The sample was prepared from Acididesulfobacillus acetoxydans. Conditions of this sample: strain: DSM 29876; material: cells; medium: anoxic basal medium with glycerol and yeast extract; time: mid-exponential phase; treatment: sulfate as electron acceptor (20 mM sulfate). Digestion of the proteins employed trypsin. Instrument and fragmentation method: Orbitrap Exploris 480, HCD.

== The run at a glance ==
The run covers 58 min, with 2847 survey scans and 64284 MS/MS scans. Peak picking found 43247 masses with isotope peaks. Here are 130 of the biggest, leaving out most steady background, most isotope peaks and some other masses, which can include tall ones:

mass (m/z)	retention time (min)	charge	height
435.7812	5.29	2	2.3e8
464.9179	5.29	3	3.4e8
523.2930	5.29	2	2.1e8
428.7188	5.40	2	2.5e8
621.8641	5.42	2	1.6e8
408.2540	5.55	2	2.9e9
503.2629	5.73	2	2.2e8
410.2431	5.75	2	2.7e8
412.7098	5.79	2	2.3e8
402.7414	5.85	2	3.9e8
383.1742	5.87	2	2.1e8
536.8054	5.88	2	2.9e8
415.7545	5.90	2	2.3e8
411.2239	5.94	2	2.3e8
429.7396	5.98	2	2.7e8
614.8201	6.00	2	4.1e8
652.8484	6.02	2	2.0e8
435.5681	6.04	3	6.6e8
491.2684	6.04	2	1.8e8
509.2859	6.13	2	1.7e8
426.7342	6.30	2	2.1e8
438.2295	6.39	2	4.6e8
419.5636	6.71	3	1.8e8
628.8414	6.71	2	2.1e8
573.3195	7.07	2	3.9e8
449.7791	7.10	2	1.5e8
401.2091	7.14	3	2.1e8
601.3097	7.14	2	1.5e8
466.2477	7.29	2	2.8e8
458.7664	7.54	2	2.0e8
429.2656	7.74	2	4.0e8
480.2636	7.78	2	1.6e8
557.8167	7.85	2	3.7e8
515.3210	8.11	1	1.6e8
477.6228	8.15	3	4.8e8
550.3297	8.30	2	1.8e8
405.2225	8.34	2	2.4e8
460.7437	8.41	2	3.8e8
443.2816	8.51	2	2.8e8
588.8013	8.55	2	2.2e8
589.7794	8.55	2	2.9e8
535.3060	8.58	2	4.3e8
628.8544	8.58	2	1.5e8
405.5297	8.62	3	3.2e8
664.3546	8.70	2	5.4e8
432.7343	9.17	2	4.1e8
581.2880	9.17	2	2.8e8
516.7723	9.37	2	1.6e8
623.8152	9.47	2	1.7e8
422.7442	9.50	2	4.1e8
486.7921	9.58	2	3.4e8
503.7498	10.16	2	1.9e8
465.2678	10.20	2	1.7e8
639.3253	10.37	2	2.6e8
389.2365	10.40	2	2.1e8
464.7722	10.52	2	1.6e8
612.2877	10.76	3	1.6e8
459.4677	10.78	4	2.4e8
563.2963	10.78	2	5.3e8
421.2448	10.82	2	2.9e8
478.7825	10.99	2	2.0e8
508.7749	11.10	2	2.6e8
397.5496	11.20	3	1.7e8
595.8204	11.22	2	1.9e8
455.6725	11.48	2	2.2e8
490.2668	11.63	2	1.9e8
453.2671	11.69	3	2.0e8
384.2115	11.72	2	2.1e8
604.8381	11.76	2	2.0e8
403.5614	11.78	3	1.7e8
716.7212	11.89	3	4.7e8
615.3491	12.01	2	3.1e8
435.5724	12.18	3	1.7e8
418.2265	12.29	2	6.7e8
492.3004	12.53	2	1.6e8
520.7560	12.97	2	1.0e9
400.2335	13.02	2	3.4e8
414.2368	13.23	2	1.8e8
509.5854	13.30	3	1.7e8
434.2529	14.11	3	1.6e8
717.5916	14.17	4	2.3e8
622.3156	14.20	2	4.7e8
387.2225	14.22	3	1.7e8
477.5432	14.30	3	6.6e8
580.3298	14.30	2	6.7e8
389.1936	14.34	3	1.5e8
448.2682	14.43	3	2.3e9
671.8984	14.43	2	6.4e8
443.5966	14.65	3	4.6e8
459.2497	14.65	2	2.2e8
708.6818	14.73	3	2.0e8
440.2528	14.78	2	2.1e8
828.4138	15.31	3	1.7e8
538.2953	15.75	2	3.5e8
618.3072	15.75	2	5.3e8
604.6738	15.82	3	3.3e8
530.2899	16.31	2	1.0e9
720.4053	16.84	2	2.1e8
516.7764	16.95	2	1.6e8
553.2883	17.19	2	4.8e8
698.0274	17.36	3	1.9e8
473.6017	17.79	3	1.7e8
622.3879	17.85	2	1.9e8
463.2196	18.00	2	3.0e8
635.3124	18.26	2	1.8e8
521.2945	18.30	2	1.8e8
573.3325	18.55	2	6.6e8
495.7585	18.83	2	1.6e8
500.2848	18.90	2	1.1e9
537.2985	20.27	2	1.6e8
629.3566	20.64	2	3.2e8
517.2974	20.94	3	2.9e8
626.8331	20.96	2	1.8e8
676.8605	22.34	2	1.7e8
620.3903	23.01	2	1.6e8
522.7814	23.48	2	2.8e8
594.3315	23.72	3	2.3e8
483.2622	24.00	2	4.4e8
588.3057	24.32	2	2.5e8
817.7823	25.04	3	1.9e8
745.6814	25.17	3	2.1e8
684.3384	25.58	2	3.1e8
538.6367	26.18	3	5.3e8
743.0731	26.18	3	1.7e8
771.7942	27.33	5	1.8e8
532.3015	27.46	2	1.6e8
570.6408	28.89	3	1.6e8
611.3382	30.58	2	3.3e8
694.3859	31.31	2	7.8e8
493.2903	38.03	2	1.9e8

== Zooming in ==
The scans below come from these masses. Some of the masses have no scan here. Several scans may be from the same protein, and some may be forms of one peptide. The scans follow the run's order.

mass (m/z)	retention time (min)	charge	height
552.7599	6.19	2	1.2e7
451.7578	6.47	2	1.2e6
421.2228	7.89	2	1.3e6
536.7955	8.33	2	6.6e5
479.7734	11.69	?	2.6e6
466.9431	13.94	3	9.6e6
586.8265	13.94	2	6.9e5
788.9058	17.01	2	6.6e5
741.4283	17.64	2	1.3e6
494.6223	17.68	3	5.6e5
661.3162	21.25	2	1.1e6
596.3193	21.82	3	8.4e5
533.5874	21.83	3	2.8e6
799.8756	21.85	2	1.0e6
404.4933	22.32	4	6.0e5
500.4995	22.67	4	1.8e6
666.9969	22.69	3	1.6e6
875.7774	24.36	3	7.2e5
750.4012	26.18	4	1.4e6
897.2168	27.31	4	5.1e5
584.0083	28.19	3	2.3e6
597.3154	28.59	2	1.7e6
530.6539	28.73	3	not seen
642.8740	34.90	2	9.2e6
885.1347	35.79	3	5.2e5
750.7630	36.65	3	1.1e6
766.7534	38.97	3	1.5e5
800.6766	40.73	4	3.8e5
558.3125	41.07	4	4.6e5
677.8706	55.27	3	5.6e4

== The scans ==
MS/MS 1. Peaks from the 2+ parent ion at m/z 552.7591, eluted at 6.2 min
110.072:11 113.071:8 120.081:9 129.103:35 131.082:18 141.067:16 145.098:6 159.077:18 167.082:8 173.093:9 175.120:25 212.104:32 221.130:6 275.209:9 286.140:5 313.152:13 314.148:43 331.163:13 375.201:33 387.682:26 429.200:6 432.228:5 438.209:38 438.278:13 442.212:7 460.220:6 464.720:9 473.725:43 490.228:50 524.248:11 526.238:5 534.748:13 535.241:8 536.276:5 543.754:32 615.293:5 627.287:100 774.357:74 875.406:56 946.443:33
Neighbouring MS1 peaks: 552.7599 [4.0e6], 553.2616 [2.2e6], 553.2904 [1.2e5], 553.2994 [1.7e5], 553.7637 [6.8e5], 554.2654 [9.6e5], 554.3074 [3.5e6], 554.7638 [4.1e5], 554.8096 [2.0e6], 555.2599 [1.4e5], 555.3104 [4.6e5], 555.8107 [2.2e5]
Peak labels:
175.120,y1
375.201,y3
490.228,y4
627.287,y5
314.148,y5++
774.357,y6
387.682,y6++
875.406,y7
438.209,y7++
946.443,y8
473.725,y8++
524.248,y9++
159.077,b2
331.163,b4
615.293,b6
429.200,y7-H2O++
464.720,y8-H2O++
141.067,b2-H2O
212.104,b3-H2O
313.152,b4-H2O
460.220,b5-H2O
131.082,a2
543.754,precursor-H2O++
145.098,internal-TA-CO
173.093,internal-TA
110.072,imm H
120.081,imm F
Leading candidate: GTATFHDAER
Certainty: almost certain, 99%
Source protein: Beta-lactamase superfamily domain protein (DEACI_2093, A0A8S0XBM9)

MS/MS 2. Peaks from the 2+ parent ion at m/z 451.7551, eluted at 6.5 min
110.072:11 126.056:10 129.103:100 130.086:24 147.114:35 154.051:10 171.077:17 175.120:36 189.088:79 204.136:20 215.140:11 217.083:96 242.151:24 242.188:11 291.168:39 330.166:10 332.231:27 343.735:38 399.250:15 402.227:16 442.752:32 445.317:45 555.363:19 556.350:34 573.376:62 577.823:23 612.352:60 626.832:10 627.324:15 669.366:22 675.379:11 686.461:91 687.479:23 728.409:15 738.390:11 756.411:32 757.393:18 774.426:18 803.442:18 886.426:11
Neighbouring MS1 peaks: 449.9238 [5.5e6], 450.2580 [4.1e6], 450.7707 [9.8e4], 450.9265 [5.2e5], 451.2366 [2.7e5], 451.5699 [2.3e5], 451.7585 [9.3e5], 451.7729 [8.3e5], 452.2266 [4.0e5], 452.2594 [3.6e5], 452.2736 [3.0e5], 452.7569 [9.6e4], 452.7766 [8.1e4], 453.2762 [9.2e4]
Peak labels:
147.114,y1
291.168,y3
675.379,y6
803.442,y7
402.227,y7++
612.352,b5
669.366,b6
756.411,b7
129.103,y1-H2O
130.086,y1-NH3
738.390,b7-H2O
728.409,a7
442.752,precursor-H2O++
Leading candidate: VQRLDGSK
Certainty: highly likely, 90%
Source protein: Propeptide PepSY amd peptidase M4 (DEACI_1129, A0A8S0XAY7)

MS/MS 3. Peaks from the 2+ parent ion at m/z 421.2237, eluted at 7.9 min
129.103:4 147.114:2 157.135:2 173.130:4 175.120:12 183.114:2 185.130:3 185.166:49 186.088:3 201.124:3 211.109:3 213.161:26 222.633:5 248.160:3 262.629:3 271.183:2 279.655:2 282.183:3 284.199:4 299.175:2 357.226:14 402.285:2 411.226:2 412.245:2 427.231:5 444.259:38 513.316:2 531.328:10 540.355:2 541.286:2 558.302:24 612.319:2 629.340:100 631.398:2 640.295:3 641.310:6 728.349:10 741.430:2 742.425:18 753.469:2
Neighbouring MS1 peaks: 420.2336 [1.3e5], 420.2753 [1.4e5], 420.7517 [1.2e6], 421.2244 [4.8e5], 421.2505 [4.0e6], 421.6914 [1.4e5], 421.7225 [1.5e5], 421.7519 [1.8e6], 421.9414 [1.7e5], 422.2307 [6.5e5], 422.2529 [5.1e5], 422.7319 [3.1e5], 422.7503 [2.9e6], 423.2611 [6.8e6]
Peak labels:
147.114,y1
248.160,y2
411.226,y3
641.310,y5
728.349,y6
201.124,b2
129.103,y1-H2O
183.114,b2-H2O
173.130,a2
Leading candidate: LSTEYTK
Certainty: highly likely, 90%
Source protein: Oligoendopeptidase F (DEACI_1068, A0A8S0Y288)
Probable second peptide in the scan: VLANPATR/2 at m/z 421.25, with y1 175.120, b2 213.161, b3 284.199, y4 444.259, y5 558.302, y6 629.340, y7 742.425

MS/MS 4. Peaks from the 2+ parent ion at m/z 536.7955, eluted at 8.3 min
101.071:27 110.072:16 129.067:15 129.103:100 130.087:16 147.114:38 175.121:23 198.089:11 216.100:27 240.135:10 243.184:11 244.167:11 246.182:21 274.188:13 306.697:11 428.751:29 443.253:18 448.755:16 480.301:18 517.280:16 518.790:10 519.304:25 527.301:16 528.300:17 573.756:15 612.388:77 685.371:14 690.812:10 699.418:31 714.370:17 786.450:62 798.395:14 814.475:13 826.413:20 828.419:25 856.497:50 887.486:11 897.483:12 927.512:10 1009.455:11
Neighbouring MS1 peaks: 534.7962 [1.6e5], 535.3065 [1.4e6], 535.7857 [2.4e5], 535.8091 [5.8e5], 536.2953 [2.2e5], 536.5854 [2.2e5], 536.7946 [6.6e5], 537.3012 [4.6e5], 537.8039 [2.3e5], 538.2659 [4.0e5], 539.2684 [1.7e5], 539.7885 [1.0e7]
Peak labels:
175.121,y1
274.188,y2
612.388,y6
306.697,y6++
699.418,y7
786.450,y8
897.483,y9-NH3
448.755,y9-H2O++
240.135,internal-PAA
101.071,imm Q
Leading candidate: ASQSSPAAVVR
Certainty: almost certain, 99%
Source protein: Sugar isomerase (SIS) (DEACI_1992, A0A8S0XCB1)

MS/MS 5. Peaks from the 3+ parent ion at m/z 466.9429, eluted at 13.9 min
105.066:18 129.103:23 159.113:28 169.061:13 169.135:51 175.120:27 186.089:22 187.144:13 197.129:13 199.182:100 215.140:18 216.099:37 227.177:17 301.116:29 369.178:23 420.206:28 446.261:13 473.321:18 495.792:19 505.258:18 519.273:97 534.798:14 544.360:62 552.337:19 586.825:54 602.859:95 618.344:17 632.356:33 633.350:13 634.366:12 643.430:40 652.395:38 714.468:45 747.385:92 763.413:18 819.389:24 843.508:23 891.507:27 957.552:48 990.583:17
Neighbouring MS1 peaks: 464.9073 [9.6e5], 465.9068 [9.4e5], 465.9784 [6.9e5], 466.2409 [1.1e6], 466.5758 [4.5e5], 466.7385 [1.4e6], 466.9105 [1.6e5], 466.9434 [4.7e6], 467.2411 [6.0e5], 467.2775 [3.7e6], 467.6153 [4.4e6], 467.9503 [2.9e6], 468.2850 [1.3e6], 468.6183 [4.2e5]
Peak labels:
175.120,y1
473.321,y4
544.360,y5
643.430,y6
714.468,y7
843.508,y8
957.552,y9
586.825,y11++
227.177,b2
534.798,y10-NH3++
634.366,y12-H2O++
199.182,a2
Leading candidate: LISQNEAVAAVKR
Certainty: almost certain, 99%
Source protein: Propeptide PepSY amd peptidase M4 (DEACI_1129, A0A8S0XAY7)

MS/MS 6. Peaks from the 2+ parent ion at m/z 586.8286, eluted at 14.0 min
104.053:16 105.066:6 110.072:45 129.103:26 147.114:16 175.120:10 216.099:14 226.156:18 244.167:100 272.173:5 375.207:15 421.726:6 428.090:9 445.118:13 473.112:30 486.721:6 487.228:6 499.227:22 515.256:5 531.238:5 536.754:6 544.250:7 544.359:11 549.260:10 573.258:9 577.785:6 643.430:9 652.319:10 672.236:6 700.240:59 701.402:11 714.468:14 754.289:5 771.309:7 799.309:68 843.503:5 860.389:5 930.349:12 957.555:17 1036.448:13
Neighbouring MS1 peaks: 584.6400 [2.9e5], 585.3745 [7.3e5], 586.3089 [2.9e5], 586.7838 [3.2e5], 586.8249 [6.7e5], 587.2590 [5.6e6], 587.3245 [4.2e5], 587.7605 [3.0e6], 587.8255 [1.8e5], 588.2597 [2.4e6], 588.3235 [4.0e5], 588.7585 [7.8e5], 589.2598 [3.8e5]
Relative to scan 5, the neutral mass is about 226.16 Da lighter. The two peak together, so the shorter may have broken off the longer in the ion source. Recurring here: that scan's y1, y5, y6, y7, y8 and y9.
Peak labels:
175.120,y1
544.359,y5
643.430,y6
714.468,y7
843.503,y8
957.555,y9
216.099,b2
Leading candidate: SQNEAVAAVKR
Certainty: highly likely, 90%
Source protein: Propeptide PepSY amd peptidase M4 (DEACI_1129, A0A8S0XAY7)

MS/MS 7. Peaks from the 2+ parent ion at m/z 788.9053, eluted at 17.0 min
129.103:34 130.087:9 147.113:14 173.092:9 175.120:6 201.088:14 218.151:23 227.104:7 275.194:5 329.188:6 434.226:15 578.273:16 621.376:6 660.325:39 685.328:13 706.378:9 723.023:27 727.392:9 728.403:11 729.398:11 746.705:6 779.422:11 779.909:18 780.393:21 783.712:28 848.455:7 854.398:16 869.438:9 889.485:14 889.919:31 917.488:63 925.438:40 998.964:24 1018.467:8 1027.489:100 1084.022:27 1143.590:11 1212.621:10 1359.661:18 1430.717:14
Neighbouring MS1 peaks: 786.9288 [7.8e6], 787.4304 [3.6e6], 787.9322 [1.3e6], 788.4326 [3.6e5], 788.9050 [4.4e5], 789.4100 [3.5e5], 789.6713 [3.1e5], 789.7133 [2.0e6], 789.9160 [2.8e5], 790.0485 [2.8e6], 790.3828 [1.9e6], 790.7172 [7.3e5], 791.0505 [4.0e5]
Peak labels:
147.113,y1
218.151,y2
434.226,y4
660.325,y6
917.488,b8
1143.590,b10
1359.661,b12
1430.717,b13
129.103,y1-H2O
130.087,y1-NH3
329.188,y3-H2O
1212.621,b11-H2O
779.909,precursor-H2O++
780.393,precursor-NH3++
Leading candidate: LRESFNGLPESEAK
Certainty: highly likely, 90%
Source protein: Sugar isomerase (SIS) (DEACI_1992, A0A8S0XCB1)

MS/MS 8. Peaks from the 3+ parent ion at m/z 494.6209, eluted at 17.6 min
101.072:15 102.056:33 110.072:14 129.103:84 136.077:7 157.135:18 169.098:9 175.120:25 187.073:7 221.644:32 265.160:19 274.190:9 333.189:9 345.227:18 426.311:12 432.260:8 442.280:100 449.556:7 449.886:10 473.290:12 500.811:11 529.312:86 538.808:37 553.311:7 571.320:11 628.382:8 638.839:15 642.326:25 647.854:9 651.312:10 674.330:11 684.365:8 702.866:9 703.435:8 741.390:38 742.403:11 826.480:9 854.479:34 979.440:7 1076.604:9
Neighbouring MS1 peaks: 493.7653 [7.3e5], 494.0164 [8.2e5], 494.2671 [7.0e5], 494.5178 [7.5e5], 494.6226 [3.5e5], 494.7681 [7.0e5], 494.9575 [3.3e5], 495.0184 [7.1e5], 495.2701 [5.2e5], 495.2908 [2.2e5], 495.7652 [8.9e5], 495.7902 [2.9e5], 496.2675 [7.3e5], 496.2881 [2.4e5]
Peak labels:
175.120,y1
333.189,y3
432.260,y4
529.312,y5
265.160,y5++
628.382,y6
642.326,b5
741.390,b6
854.479,b7
826.480,a7
101.072,imm Q
102.056,imm E
Leading candidate: RQVEEVIVPVASR
Certainty: almost certain, 99%
Source protein: Oligoendopeptidase F (DEACI_1068, A0A8S0Y288)

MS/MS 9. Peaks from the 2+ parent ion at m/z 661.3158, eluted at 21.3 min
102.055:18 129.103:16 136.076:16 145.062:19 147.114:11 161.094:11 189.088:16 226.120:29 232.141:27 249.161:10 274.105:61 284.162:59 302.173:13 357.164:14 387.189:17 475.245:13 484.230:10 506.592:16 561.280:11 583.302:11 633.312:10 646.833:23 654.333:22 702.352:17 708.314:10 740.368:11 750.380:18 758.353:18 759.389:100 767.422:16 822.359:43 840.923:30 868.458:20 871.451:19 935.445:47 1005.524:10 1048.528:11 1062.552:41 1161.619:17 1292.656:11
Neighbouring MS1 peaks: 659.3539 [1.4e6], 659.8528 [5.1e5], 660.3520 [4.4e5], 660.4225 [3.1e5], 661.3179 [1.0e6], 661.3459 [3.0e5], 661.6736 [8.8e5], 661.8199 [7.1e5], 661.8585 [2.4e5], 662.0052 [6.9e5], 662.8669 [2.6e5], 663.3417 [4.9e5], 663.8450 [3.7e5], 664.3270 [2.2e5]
Peak labels:
147.114,y1
561.280,y4
708.314,y5
822.359,y6
935.445,y7
1048.528,y8
145.062,b2
274.105,b3
387.189,b4
129.103,y1-H2O
871.451,y7-CH4SO
102.055,imm E
Leading candidate: SGEILNM(ox)NNWK
Certainty: almost certain, 99%
Source protein: Propeptide PepSY amd peptidase M4 (DEACI_1129, A0A8S0XAY7)
Probable second peptide in the scan: STIYPQMVGHTIAVHDGR/3 at m/z 661.34, with b2 189.088, y2 232.141, b3 302.173, y4 484.230, y6 654.333, y7 767.422, y9 1005.524, y10 1062.552, y11 1161.619, y12 1292.656

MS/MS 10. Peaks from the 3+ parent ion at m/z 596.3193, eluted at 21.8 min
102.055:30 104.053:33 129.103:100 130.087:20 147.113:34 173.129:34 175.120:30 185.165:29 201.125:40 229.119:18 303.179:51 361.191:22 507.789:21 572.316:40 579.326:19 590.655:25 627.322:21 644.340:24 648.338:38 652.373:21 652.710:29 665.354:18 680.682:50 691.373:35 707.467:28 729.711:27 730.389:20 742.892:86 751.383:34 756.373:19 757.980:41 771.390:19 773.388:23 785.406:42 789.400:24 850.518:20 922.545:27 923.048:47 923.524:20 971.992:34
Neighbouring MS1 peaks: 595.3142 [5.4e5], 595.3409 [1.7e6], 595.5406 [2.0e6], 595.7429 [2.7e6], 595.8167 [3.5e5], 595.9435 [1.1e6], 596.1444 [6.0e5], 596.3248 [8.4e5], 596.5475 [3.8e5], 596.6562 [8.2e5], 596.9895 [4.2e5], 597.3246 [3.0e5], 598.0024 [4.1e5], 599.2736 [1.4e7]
Peak labels:
175.120,y1
303.179,y2
507.789,y8++
572.316,y9++
201.125,b2
644.340,b6
773.388,b7
742.892,b13++
785.406,y13-NH3++
173.129,a2
102.055,imm E
Leading candidate: SITRADEVVREVEQR
Certainty: highly likely, 90%
Source protein: 3-oxoacyl-[acyl-carrier-protein] reductase FabG (DEACI_1602, A0A8S0W7T6)

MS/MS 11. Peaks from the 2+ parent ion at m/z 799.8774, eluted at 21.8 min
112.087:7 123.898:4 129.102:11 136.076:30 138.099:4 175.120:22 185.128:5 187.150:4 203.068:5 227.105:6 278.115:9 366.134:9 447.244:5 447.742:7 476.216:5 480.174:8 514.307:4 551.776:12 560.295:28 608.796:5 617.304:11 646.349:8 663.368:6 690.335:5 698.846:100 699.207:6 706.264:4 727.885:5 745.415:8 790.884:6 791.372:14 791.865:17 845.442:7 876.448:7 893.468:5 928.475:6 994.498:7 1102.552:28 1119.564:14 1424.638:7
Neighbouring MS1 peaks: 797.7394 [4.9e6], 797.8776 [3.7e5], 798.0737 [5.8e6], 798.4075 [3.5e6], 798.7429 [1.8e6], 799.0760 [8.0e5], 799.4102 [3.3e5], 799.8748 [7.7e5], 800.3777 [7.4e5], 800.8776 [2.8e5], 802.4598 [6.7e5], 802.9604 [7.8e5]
Peak labels:
175.120,y1
663.368,y5
893.468,y7
447.244,y7++
1119.564,y9
560.295,y9++
617.304,y10++
698.846,y11++
203.068,b2
366.134,b3
480.174,b4
706.264,b6
1424.638,b12
646.349,y5-NH3
745.415,y6-NH3
876.448,y7-NH3
1102.552,y9-NH3
551.776,y9-NH3++
608.796,y10-NH3++
690.335,y11-NH3++
791.372,precursor-NH3++
227.105,internal-PE
278.115,internal-YN
112.087,imm R-NH3
136.076,imm Y
Leading candidate: SDYNPEMVANFRR
Certainty: almost certain, 99%
Source protein: Oligoendopeptidase F (DEACI_1068, A0A8S0Y288)

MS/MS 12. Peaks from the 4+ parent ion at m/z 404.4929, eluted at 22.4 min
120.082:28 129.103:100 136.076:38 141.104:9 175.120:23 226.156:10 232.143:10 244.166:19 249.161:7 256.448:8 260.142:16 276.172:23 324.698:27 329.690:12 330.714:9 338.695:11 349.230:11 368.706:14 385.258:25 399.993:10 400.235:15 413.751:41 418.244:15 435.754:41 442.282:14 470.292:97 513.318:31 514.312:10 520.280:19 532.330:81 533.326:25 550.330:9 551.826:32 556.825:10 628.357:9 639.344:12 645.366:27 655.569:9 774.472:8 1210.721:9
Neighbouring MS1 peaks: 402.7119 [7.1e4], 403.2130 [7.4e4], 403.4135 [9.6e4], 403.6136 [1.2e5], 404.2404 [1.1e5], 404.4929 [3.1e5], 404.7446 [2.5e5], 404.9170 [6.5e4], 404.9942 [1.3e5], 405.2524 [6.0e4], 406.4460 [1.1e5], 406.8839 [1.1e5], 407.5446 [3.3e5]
Peak labels:
175.120,y1
232.143,y2
442.282,y4
349.230,y6++
413.751,y7++
276.172,y7+++
470.292,y8++
551.826,y9++
513.318,b4
338.695,b5++
329.690,b5-H2O++
399.993,precursor-H2O++++
400.235,precursor-NH3++++
520.280,internal-DKYL
136.076,imm Y
Leading candidate: LRDKYLERVPLGR
Certainty: almost certain, 99%
Source protein: 3-oxoacyl-[acyl-carrier-protein] reductase FabG (DEACI_1602, A0A8S0W7T6)

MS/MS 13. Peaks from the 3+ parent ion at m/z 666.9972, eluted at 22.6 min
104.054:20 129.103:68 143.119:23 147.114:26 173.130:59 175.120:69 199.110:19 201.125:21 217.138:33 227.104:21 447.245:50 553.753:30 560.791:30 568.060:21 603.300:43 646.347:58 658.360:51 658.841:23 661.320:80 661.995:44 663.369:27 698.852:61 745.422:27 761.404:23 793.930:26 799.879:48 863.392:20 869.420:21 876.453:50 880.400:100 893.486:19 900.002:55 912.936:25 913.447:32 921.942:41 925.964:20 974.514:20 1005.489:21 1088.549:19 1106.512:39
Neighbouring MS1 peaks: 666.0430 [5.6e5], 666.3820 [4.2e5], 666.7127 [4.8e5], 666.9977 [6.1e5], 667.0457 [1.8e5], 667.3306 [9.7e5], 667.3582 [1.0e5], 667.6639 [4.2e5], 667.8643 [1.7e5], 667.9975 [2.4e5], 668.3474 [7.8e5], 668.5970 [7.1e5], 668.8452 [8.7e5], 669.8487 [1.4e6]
Relative to scan 11, the neutral mass is about 400.23 Da heavier. Shared peaks include scan 11's y1, y5, y7, y7++ and y11++. Shifted by that mass: scan 11's b2 to 603.300 (b5 here), b4 to 880.400 (b7 here), b6 to 1106.512 (b9 here).
Peak labels:
175.120,y1
663.369,y5
893.486,y7
447.245,y7++
698.852,y11++
799.879,y13++
201.125,b3++
603.300,b5
880.400,b7
1106.512,b9
553.753,b9++
912.936,b15++
646.347,y5-NH3
745.422,y6-NH3
876.453,y7-NH3
1005.489,y8-NH3
869.420,y14-NH3++
925.964,y15-NH3++
217.138,a2
661.320,precursor-NH3+++
199.110,internal-PE-CO
227.104,internal-PE
104.054,imm M
Leading candidate: MLRSDYNPEMVANFRR
Certainty: highly likely, 90%
Source protein: Oligoendopeptidase F (DEACI_1068, A0A8S0Y288)

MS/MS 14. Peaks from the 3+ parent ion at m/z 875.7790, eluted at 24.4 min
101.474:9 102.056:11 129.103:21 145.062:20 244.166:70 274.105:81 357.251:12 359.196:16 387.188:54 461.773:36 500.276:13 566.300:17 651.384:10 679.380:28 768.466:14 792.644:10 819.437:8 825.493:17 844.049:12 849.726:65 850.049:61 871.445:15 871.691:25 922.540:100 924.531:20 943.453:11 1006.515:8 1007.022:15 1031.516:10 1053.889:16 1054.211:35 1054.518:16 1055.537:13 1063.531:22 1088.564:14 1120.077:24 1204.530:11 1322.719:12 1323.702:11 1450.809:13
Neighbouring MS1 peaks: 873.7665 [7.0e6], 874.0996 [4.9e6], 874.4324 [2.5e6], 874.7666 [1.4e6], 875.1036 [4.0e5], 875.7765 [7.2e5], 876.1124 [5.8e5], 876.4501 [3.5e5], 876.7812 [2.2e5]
Relative to scan 9, the neutral mass is about 1303.70 Da heavier. The peaks in common include scan 9's b2, b3 and b4. Moved by the same mass: that scan's y1 to 1450.809 (y14 here).
Peak labels:
244.166,y2
357.251,y3
768.466,y7
825.493,y8
922.540,y9
461.773,y9++
1322.719,y13
1450.809,y14
1006.515,y18++
1063.531,y19++
1120.077,y20++
145.062,b2
274.105,b3
387.188,b4
500.276,b5
129.103,y1-H2O
1054.518,y19-H2O++
359.196,a4
566.300,internal-PGPSVQ
102.056,imm E
1007.022,y18++ 13C
Leading candidate: SGEILNM(ox)NNWKGTNQPGPSVQIPK
Certainty: almost certain, 99%
Source protein: Propeptide PepSY amd peptidase M4 (DEACI_1129, A0A8S0XAY7)

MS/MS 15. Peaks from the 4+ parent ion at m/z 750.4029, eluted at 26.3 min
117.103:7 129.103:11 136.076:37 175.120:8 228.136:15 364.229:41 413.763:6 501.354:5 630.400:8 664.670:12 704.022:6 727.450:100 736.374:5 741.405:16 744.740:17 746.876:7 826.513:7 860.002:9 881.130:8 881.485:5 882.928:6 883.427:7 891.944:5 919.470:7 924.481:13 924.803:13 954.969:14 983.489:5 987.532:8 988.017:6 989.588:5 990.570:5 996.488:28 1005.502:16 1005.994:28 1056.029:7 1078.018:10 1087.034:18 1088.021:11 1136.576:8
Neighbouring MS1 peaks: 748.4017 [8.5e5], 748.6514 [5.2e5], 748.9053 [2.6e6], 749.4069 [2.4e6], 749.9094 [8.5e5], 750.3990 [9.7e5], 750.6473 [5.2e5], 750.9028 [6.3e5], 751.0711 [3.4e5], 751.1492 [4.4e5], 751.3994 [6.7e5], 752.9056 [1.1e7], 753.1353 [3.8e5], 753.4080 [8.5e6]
Peak labels:
175.120,y1
501.354,y4
630.400,y5
727.450,y6
364.229,y6++
826.513,y7
413.763,y7++
989.588,y8
987.532,y17++
744.740,y19+++
924.481,y24+++
228.136,b2
746.876,b13++
919.470,b16++
954.969,b17++
1005.502,b18++
1087.034,b19++
1136.576,b20++
996.488,b18-H2O++
1078.018,b19-H2O++
136.076,imm Y
Leading candidate: VQMALSHEEPDRVPFTATYVPEVVKR
Certainty: highly likely, 90%
Source protein: Uroporphyrinogen decarboxylase (DEACI_1917, A0A8S0XX02)

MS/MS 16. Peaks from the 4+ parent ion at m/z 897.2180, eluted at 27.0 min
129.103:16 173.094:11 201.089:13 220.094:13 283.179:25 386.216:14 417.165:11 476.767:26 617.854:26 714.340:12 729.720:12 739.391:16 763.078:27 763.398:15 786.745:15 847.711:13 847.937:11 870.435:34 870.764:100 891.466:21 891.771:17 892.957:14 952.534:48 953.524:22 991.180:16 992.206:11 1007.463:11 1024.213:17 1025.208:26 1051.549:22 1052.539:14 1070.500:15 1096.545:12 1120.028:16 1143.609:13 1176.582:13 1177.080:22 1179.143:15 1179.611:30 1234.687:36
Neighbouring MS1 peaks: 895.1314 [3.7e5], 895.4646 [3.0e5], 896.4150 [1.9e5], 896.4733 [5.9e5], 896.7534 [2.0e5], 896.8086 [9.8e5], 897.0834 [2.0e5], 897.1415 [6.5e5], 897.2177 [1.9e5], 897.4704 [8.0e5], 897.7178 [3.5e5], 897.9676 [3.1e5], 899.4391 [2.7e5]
Peak labels:
386.216,y4
952.534,y9
476.767,y9++
1234.687,y12
617.854,y12++
991.180,y27+++
1024.213,y28+++
201.089,b2
417.165,b4
1070.500,b19++
1120.028,b20++
1176.582,b21++
173.094,a2
892.957,precursor-NH3++++
283.179,internal-PGK
1177.080,b21++ 13C
Leading candidate: AETDVVTISHHHFDHDAVQVLPGKPQVIEGPGR
Certainty: highly likely, 90%
Source protein: Beta-lactamase superfamily domain protein (DEACI_2093, A0A8S0XBM9)

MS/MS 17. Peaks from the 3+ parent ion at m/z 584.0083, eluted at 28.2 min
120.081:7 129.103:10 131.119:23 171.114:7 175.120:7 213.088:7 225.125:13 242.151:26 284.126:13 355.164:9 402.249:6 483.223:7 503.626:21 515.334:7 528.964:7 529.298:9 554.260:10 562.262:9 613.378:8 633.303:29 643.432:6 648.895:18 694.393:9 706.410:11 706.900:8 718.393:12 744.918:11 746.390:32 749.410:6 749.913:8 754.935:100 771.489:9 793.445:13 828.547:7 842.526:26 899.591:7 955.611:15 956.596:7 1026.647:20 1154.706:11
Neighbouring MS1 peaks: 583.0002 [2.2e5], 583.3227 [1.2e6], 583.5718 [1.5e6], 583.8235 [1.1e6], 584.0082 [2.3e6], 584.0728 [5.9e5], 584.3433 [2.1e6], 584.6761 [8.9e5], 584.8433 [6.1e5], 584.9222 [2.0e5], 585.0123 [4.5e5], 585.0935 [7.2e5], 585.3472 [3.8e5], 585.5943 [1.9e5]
Peak labels:
175.120,y1
402.249,y3
515.334,y4
643.432,y5
771.489,y6
842.526,y7
955.611,y8
1026.647,y9
1154.706,y10
613.378,y11++
648.895,y12++
706.410,y13++
754.935,y14++
503.626,y14+++
242.151,b2
225.125,b2-NH3
213.088,internal-PD
284.126,internal-PDA
355.164,internal-PDAA
483.223,internal-PDAAQ
554.260,internal-PDAAQA
Leading candidate: IQPDAAQAIAQKLVQR
Certainty: almost certain, 99%
Source protein: Propeptide PepSY amd peptidase M4 (DEACI_1129, A0A8S0XAY7)
Probable second peptide in the scan: RFEEALPTDAETAAAALKKAAR/4 at m/z 583.32, with b4 562.262, b5 633.303, b6 746.390, y8 828.547

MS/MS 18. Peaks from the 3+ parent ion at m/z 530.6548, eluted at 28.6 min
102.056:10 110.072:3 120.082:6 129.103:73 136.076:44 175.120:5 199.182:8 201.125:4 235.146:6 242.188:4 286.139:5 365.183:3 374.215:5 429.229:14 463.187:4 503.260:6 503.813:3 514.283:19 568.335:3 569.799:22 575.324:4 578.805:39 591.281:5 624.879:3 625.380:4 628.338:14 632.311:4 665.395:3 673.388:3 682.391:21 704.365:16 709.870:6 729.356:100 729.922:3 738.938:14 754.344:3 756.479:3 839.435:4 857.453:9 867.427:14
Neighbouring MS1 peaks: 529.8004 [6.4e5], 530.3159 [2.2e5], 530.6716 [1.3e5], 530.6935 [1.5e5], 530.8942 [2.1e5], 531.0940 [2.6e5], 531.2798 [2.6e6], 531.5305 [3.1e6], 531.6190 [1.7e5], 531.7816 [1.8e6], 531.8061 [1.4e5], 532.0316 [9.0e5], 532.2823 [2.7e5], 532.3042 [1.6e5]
Peak labels:
756.479,y6
503.813,y8++
568.335,y9++
624.879,y10++
682.391,y11++
738.938,y12++
129.103,y1-H2O
625.380,y5-H2O
673.388,y11-H2O++
729.922,y12-H2O++
199.182,a2
102.056,imm E
110.072,imm H
Leading candidate: ILDIEHLLDRKPK
Certainty: highly likely, 90%
Source protein: ABC transporter (DEACI_4028, A0A8S0Y4S8)
Probable second peptide in the scan: IKDFAEYVEGLKPEEAQR/4 at m/z 531.28, with y1 175.120, b2 242.188, y3 374.215, y4 503.260, b5 575.324, b6 704.365, y6 729.356, y7 857.453, b7 867.427

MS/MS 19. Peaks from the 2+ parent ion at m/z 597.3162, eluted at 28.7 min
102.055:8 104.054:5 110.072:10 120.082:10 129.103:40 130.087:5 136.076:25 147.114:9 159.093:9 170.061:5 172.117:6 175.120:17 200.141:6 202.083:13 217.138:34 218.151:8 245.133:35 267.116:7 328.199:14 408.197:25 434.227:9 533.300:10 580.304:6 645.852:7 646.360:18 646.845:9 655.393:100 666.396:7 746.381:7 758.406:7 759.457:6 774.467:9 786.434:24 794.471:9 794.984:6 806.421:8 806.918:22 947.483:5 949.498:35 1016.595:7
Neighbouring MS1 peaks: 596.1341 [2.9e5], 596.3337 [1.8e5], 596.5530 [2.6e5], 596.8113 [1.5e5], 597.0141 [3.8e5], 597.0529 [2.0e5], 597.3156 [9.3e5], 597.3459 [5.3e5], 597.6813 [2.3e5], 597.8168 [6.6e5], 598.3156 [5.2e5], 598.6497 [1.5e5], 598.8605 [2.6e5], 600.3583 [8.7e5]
Peak labels:
175.120,y1
655.393,y7
328.199,y7++
786.434,y8
949.498,y9
245.133,b2
408.197,b3
217.138,a2
104.054,imm M
136.076,imm Y
Leading candidate: MLYMPGGGLVR
Certainty: highly likely, 90%
Source protein: Sugar isomerase (SIS) (DEACI_1992, A0A8S0XCB1)

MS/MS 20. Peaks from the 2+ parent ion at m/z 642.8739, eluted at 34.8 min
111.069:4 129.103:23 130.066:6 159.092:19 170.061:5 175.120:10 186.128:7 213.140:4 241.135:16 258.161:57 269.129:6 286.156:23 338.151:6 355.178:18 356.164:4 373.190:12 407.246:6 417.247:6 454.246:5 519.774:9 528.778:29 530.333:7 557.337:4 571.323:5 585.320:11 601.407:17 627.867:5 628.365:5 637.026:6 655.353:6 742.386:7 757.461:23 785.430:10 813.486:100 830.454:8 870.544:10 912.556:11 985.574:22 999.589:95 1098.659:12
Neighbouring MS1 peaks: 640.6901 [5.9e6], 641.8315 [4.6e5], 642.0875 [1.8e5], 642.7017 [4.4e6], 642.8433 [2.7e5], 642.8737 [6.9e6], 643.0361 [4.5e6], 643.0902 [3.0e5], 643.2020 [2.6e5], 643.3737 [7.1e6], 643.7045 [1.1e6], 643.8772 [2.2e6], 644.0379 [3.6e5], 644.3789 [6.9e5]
Peak labels:
175.120,y1
601.407,y5
813.486,y7
407.246,y7++
912.556,y8
999.589,y9
1098.659,y10
286.156,b2
373.190,b3
355.178,b3-H2O
454.246,b4-H2O
258.161,a2
159.092,imm W
Leading candidate: WVSVPDSLILR
Certainty: almost certain, 99%
Source protein: Propeptide PepSY amd peptidase M4 (DEACI_1129, A0A8S0XAY7)
Probable second peptide in the scan: AAIRNESAKDLLNLLER/3 at m/z 642.70, with y3 417.247, y4 530.333, b6 655.353, b7 742.386, y6 757.461, y7 870.544, y8 985.574

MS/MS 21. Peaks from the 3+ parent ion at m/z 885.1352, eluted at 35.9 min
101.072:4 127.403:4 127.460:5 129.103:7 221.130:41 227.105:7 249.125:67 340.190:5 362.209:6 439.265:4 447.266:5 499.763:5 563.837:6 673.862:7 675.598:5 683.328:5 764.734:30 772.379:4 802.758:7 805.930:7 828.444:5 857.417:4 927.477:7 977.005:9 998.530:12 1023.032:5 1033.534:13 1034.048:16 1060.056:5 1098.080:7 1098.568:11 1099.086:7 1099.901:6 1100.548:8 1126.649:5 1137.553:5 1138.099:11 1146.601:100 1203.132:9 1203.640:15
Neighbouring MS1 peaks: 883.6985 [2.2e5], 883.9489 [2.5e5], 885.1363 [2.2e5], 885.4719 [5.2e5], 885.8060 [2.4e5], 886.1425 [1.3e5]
Peak labels:
927.477,y15++
977.005,y16++
1033.534,y17++
1098.080,y18++
1146.601,y19++
764.734,y19+++
1203.132,y20++
249.125,b2
362.209,b3
1203.640,b20++
129.103,y1-H2O
1138.099,y19-NH3++
998.530,b17-NH3++
221.130,a2
227.105,internal-PE
340.190,internal-IPE
683.328,internal-PEIVED
101.072,imm Q
Leading candidate: TFIPEIVEDLRQENKLSTEYTK
Certainty: highly likely, 90%
Source protein: Oligoendopeptidase F (DEACI_1068, A0A8S0Y288)

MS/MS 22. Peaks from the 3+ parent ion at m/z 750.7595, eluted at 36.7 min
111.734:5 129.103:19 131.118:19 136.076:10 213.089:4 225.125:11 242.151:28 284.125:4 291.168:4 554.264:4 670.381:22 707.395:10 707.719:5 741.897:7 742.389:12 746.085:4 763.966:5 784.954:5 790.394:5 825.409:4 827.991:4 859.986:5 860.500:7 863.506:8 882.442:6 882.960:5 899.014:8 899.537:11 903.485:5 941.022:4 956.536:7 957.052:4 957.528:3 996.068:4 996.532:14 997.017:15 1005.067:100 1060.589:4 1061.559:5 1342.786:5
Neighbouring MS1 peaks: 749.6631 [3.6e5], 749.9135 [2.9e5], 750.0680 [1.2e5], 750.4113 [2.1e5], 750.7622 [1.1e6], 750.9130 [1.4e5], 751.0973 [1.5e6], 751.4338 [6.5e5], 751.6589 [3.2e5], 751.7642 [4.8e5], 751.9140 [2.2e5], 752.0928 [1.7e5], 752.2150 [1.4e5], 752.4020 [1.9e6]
Relative to scan 17, this peptide measures about 500.25 Da heavier. Recurring here: scan 17's b2. Moved by the same mass, divided by the ion's charge: scan 17's y7 to 1342.786 (y12 here), y11++ to 863.506 (y16++ here), y12++ to 899.014 (y17++ here), y13++ to 956.536 (y18++ here), y14++ to 1005.067 (y19++ here).
Peak labels:
291.168,y3
1342.786,y12
763.966,y14++
827.991,y15++
863.506,y16++
899.014,y17++
956.536,y18++
1005.067,y19++
670.381,y19+++
242.151,b2
129.103,y1-H2O
996.068,y19-H2O++
1060.589,y20-NH3++
225.125,b2-NH3
213.089,internal-PD
284.125,internal-PDA
554.264,internal-PDAAQA
Leading candidate: IQPDAAQAIAQKLVQRLDGSK
Certainty: highly likely, 90%
Source protein: Propeptide PepSY amd peptidase M4 (DEACI_1129, A0A8S0XAY7)

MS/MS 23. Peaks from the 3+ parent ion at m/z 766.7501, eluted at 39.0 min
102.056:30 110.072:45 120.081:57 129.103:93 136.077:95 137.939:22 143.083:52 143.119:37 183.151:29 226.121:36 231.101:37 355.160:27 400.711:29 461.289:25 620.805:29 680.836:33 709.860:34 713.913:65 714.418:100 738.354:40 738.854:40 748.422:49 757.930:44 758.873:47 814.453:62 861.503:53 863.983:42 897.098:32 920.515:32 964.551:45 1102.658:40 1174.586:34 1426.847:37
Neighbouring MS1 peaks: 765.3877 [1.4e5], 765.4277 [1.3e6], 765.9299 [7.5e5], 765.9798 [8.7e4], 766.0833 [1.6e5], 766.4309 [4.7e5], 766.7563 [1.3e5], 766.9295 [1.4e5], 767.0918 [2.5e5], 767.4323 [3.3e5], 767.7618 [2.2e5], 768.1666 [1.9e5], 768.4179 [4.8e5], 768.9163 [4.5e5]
Peak labels: nothing assigned
Leading candidate: not identified

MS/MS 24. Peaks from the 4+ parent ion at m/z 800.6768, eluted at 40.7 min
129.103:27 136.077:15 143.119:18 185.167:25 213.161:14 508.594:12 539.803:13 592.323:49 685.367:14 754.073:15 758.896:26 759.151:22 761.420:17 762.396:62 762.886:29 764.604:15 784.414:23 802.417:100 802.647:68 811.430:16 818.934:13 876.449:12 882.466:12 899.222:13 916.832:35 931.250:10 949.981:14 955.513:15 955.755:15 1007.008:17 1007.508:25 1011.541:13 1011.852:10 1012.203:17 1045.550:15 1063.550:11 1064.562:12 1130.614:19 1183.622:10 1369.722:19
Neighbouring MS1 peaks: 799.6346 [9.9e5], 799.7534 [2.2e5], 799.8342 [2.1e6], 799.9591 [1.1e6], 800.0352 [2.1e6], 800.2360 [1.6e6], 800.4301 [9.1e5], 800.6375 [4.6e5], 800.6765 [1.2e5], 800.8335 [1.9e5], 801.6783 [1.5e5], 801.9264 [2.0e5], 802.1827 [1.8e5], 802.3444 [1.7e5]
Peak labels:
1183.622,b12
592.323,b12++
1369.722,b14
685.367,b14++
762.396,b16++
508.594,b16+++
818.934,b17++
876.449,b18++
539.803,b11-H2O++
143.119,a2
136.077,imm Y
Leading candidate: AVLRRSSAPSASEGGPLDYPHLLIDTALHR
Certainty: about even, 55%
Competing matches: something unlisted, about even, 45%
Source protein: Stage 0 sporulation protein A homolog (DEACI_1111, A0A8S0W296), if the peptide is right

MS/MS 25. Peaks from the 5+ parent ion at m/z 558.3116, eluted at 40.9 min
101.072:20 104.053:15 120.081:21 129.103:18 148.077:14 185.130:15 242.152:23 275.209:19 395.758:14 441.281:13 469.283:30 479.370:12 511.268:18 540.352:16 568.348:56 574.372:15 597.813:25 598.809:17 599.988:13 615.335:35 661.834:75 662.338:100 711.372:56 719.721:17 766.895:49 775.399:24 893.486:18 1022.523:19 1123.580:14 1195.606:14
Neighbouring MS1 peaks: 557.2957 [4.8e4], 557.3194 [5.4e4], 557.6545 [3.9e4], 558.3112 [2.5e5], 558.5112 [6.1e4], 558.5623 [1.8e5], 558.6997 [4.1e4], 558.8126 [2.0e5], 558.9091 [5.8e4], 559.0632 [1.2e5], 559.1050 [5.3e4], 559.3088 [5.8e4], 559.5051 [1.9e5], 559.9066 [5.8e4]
Peak labels: nothing assigned
Leading candidate: unknown

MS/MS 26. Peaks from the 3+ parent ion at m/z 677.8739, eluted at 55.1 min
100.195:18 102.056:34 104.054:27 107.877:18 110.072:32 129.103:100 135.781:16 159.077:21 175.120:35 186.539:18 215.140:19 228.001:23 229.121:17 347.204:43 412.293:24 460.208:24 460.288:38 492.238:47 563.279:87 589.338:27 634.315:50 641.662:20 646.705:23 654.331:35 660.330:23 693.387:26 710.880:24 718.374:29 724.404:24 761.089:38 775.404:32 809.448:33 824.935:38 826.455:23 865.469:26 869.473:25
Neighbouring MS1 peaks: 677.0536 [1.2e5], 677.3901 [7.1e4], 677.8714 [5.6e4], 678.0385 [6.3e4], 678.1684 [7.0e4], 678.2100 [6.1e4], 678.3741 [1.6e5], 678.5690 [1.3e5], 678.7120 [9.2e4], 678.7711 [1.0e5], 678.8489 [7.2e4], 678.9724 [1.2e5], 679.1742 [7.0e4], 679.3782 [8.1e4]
Peak labels: nothing assigned
Leading candidate: no reliable match

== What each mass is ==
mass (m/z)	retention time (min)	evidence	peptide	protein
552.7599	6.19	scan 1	GTATFHDAER	Beta-lactamase superfamily domain protein (A0A8S0XBM9)
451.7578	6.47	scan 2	VQRLDGSK	Propeptide PepSY amd peptidase M4 (A0A8S0XAY7)
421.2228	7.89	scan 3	LSTEYTK	Oligoendopeptidase F (A0A8S0Y288)
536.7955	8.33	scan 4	ASQSSPAAVVR	Sugar isomerase (SIS) (A0A8S0XCB1)
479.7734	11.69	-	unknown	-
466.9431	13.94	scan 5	LISQNEAVAAVKR	Propeptide PepSY amd peptidase M4 (A0A8S0XAY7)
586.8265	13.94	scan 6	SQNEAVAAVKR	Propeptide PepSY amd peptidase M4 (A0A8S0XAY7)
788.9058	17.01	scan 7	LRESFNGLPESEAK	Sugar isomerase (SIS) (A0A8S0XCB1)
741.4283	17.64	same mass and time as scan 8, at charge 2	RQVEEVIVPVASR	Oligoendopeptidase F (A0A8S0Y288)
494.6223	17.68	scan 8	RQVEEVIVPVASR	Oligoendopeptidase F (A0A8S0Y288)
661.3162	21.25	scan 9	SGEILNM(ox)NNWK	Propeptide PepSY amd peptidase M4 (A0A8S0XAY7)
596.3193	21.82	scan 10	SITRADEVVREVEQR	3-oxoacyl-[acyl-carrier-protein] reductase FabG (A0A8S0W7T6)
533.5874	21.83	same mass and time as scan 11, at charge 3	SDYNPEMVANFRR	Oligoendopeptidase F (A0A8S0Y288)
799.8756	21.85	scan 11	SDYNPEMVANFRR	Oligoendopeptidase F (A0A8S0Y288)
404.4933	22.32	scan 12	LRDKYLERVPLGR	3-oxoacyl-[acyl-carrier-protein] reductase FabG (A0A8S0W7T6)
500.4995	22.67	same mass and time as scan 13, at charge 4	MLRSDYNPEMVANFRR	Oligoendopeptidase F (A0A8S0Y288)
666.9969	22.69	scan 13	MLRSDYNPEMVANFRR	Oligoendopeptidase F (A0A8S0Y288)
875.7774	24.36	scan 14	SGEILNM(ox)NNWKGTNQPGPSVQIPK	Propeptide PepSY amd peptidase M4 (A0A8S0XAY7)
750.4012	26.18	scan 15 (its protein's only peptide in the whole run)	VQMALSHEEPDRVPFTATYVPEVVKR	Uroporphyrinogen decarboxylase (A0A8S0XX02) (rests on one peptide)
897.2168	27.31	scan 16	AETDVVTISHHHFDHDAVQVLPGKPQVIEGPGR	Beta-lactamase superfamily domain protein (A0A8S0XBM9)
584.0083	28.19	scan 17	IQPDAAQAIAQKLVQR	Propeptide PepSY amd peptidase M4 (A0A8S0XAY7)
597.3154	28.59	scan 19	MLYMPGGGLVR	Sugar isomerase (SIS) (A0A8S0XCB1)
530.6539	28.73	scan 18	ILDIEHLLDRKPK	ABC transporter (A0A8S0Y4S8)
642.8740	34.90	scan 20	WVSVPDSLILR	Propeptide PepSY amd peptidase M4 (A0A8S0XAY7)
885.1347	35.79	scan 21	TFIPEIVEDLRQENKLSTEYTK	Oligoendopeptidase F (A0A8S0Y288)
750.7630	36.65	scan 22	IQPDAAQAIAQKLVQRLDGSK	Propeptide PepSY amd peptidase M4 (A0A8S0XAY7)
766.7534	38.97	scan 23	unknown	-
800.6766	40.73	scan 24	AVLRRSSAPSASEGGPLDYPHLLIDTALHR (uncertain)	Stage 0 sporulation protein A homolog (A0A8S0W296), if the peptide is right
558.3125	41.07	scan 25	unknown	-
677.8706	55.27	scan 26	unknown	-

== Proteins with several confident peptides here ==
- Scans 1 and 16: 2 peptides of Beta-lactamase superfamily domain protein (DEACI_2093, A0A8S0XBM9). These scans cover residues 37-69 and 79-88 of its 215 residues.
- Scans 2, 5, 6, 9, 14, 17, 20 and 22: 8 peptides of Propeptide PepSY amd peptidase M4 (DEACI_1129, A0A8S0XAY7). These scans cover residues 121-165 and 342-365 of its 762 residues.
- Scans 3, 8, 11, 13 and 21: 5 peptides of Oligoendopeptidase F (DEACI_1068, A0A8S0Y288). These scans cover residues 122-143 and 223-250 of its 564 residues.
- Scans 4, 7 and 19: 3 peptides of Sugar isomerase (SIS) (DEACI_1992, A0A8S0XCB1). These scans cover residues 1-25 and 48-58 of its 285 residues.
- Scans 10 and 12: 2 peptides of 3-oxoacyl-[acyl-carrier-protein] reductase FabG (DEACI_1602, A0A8S0W7T6). These scans cover residues 38-52 and 200-212 of its 248 residues.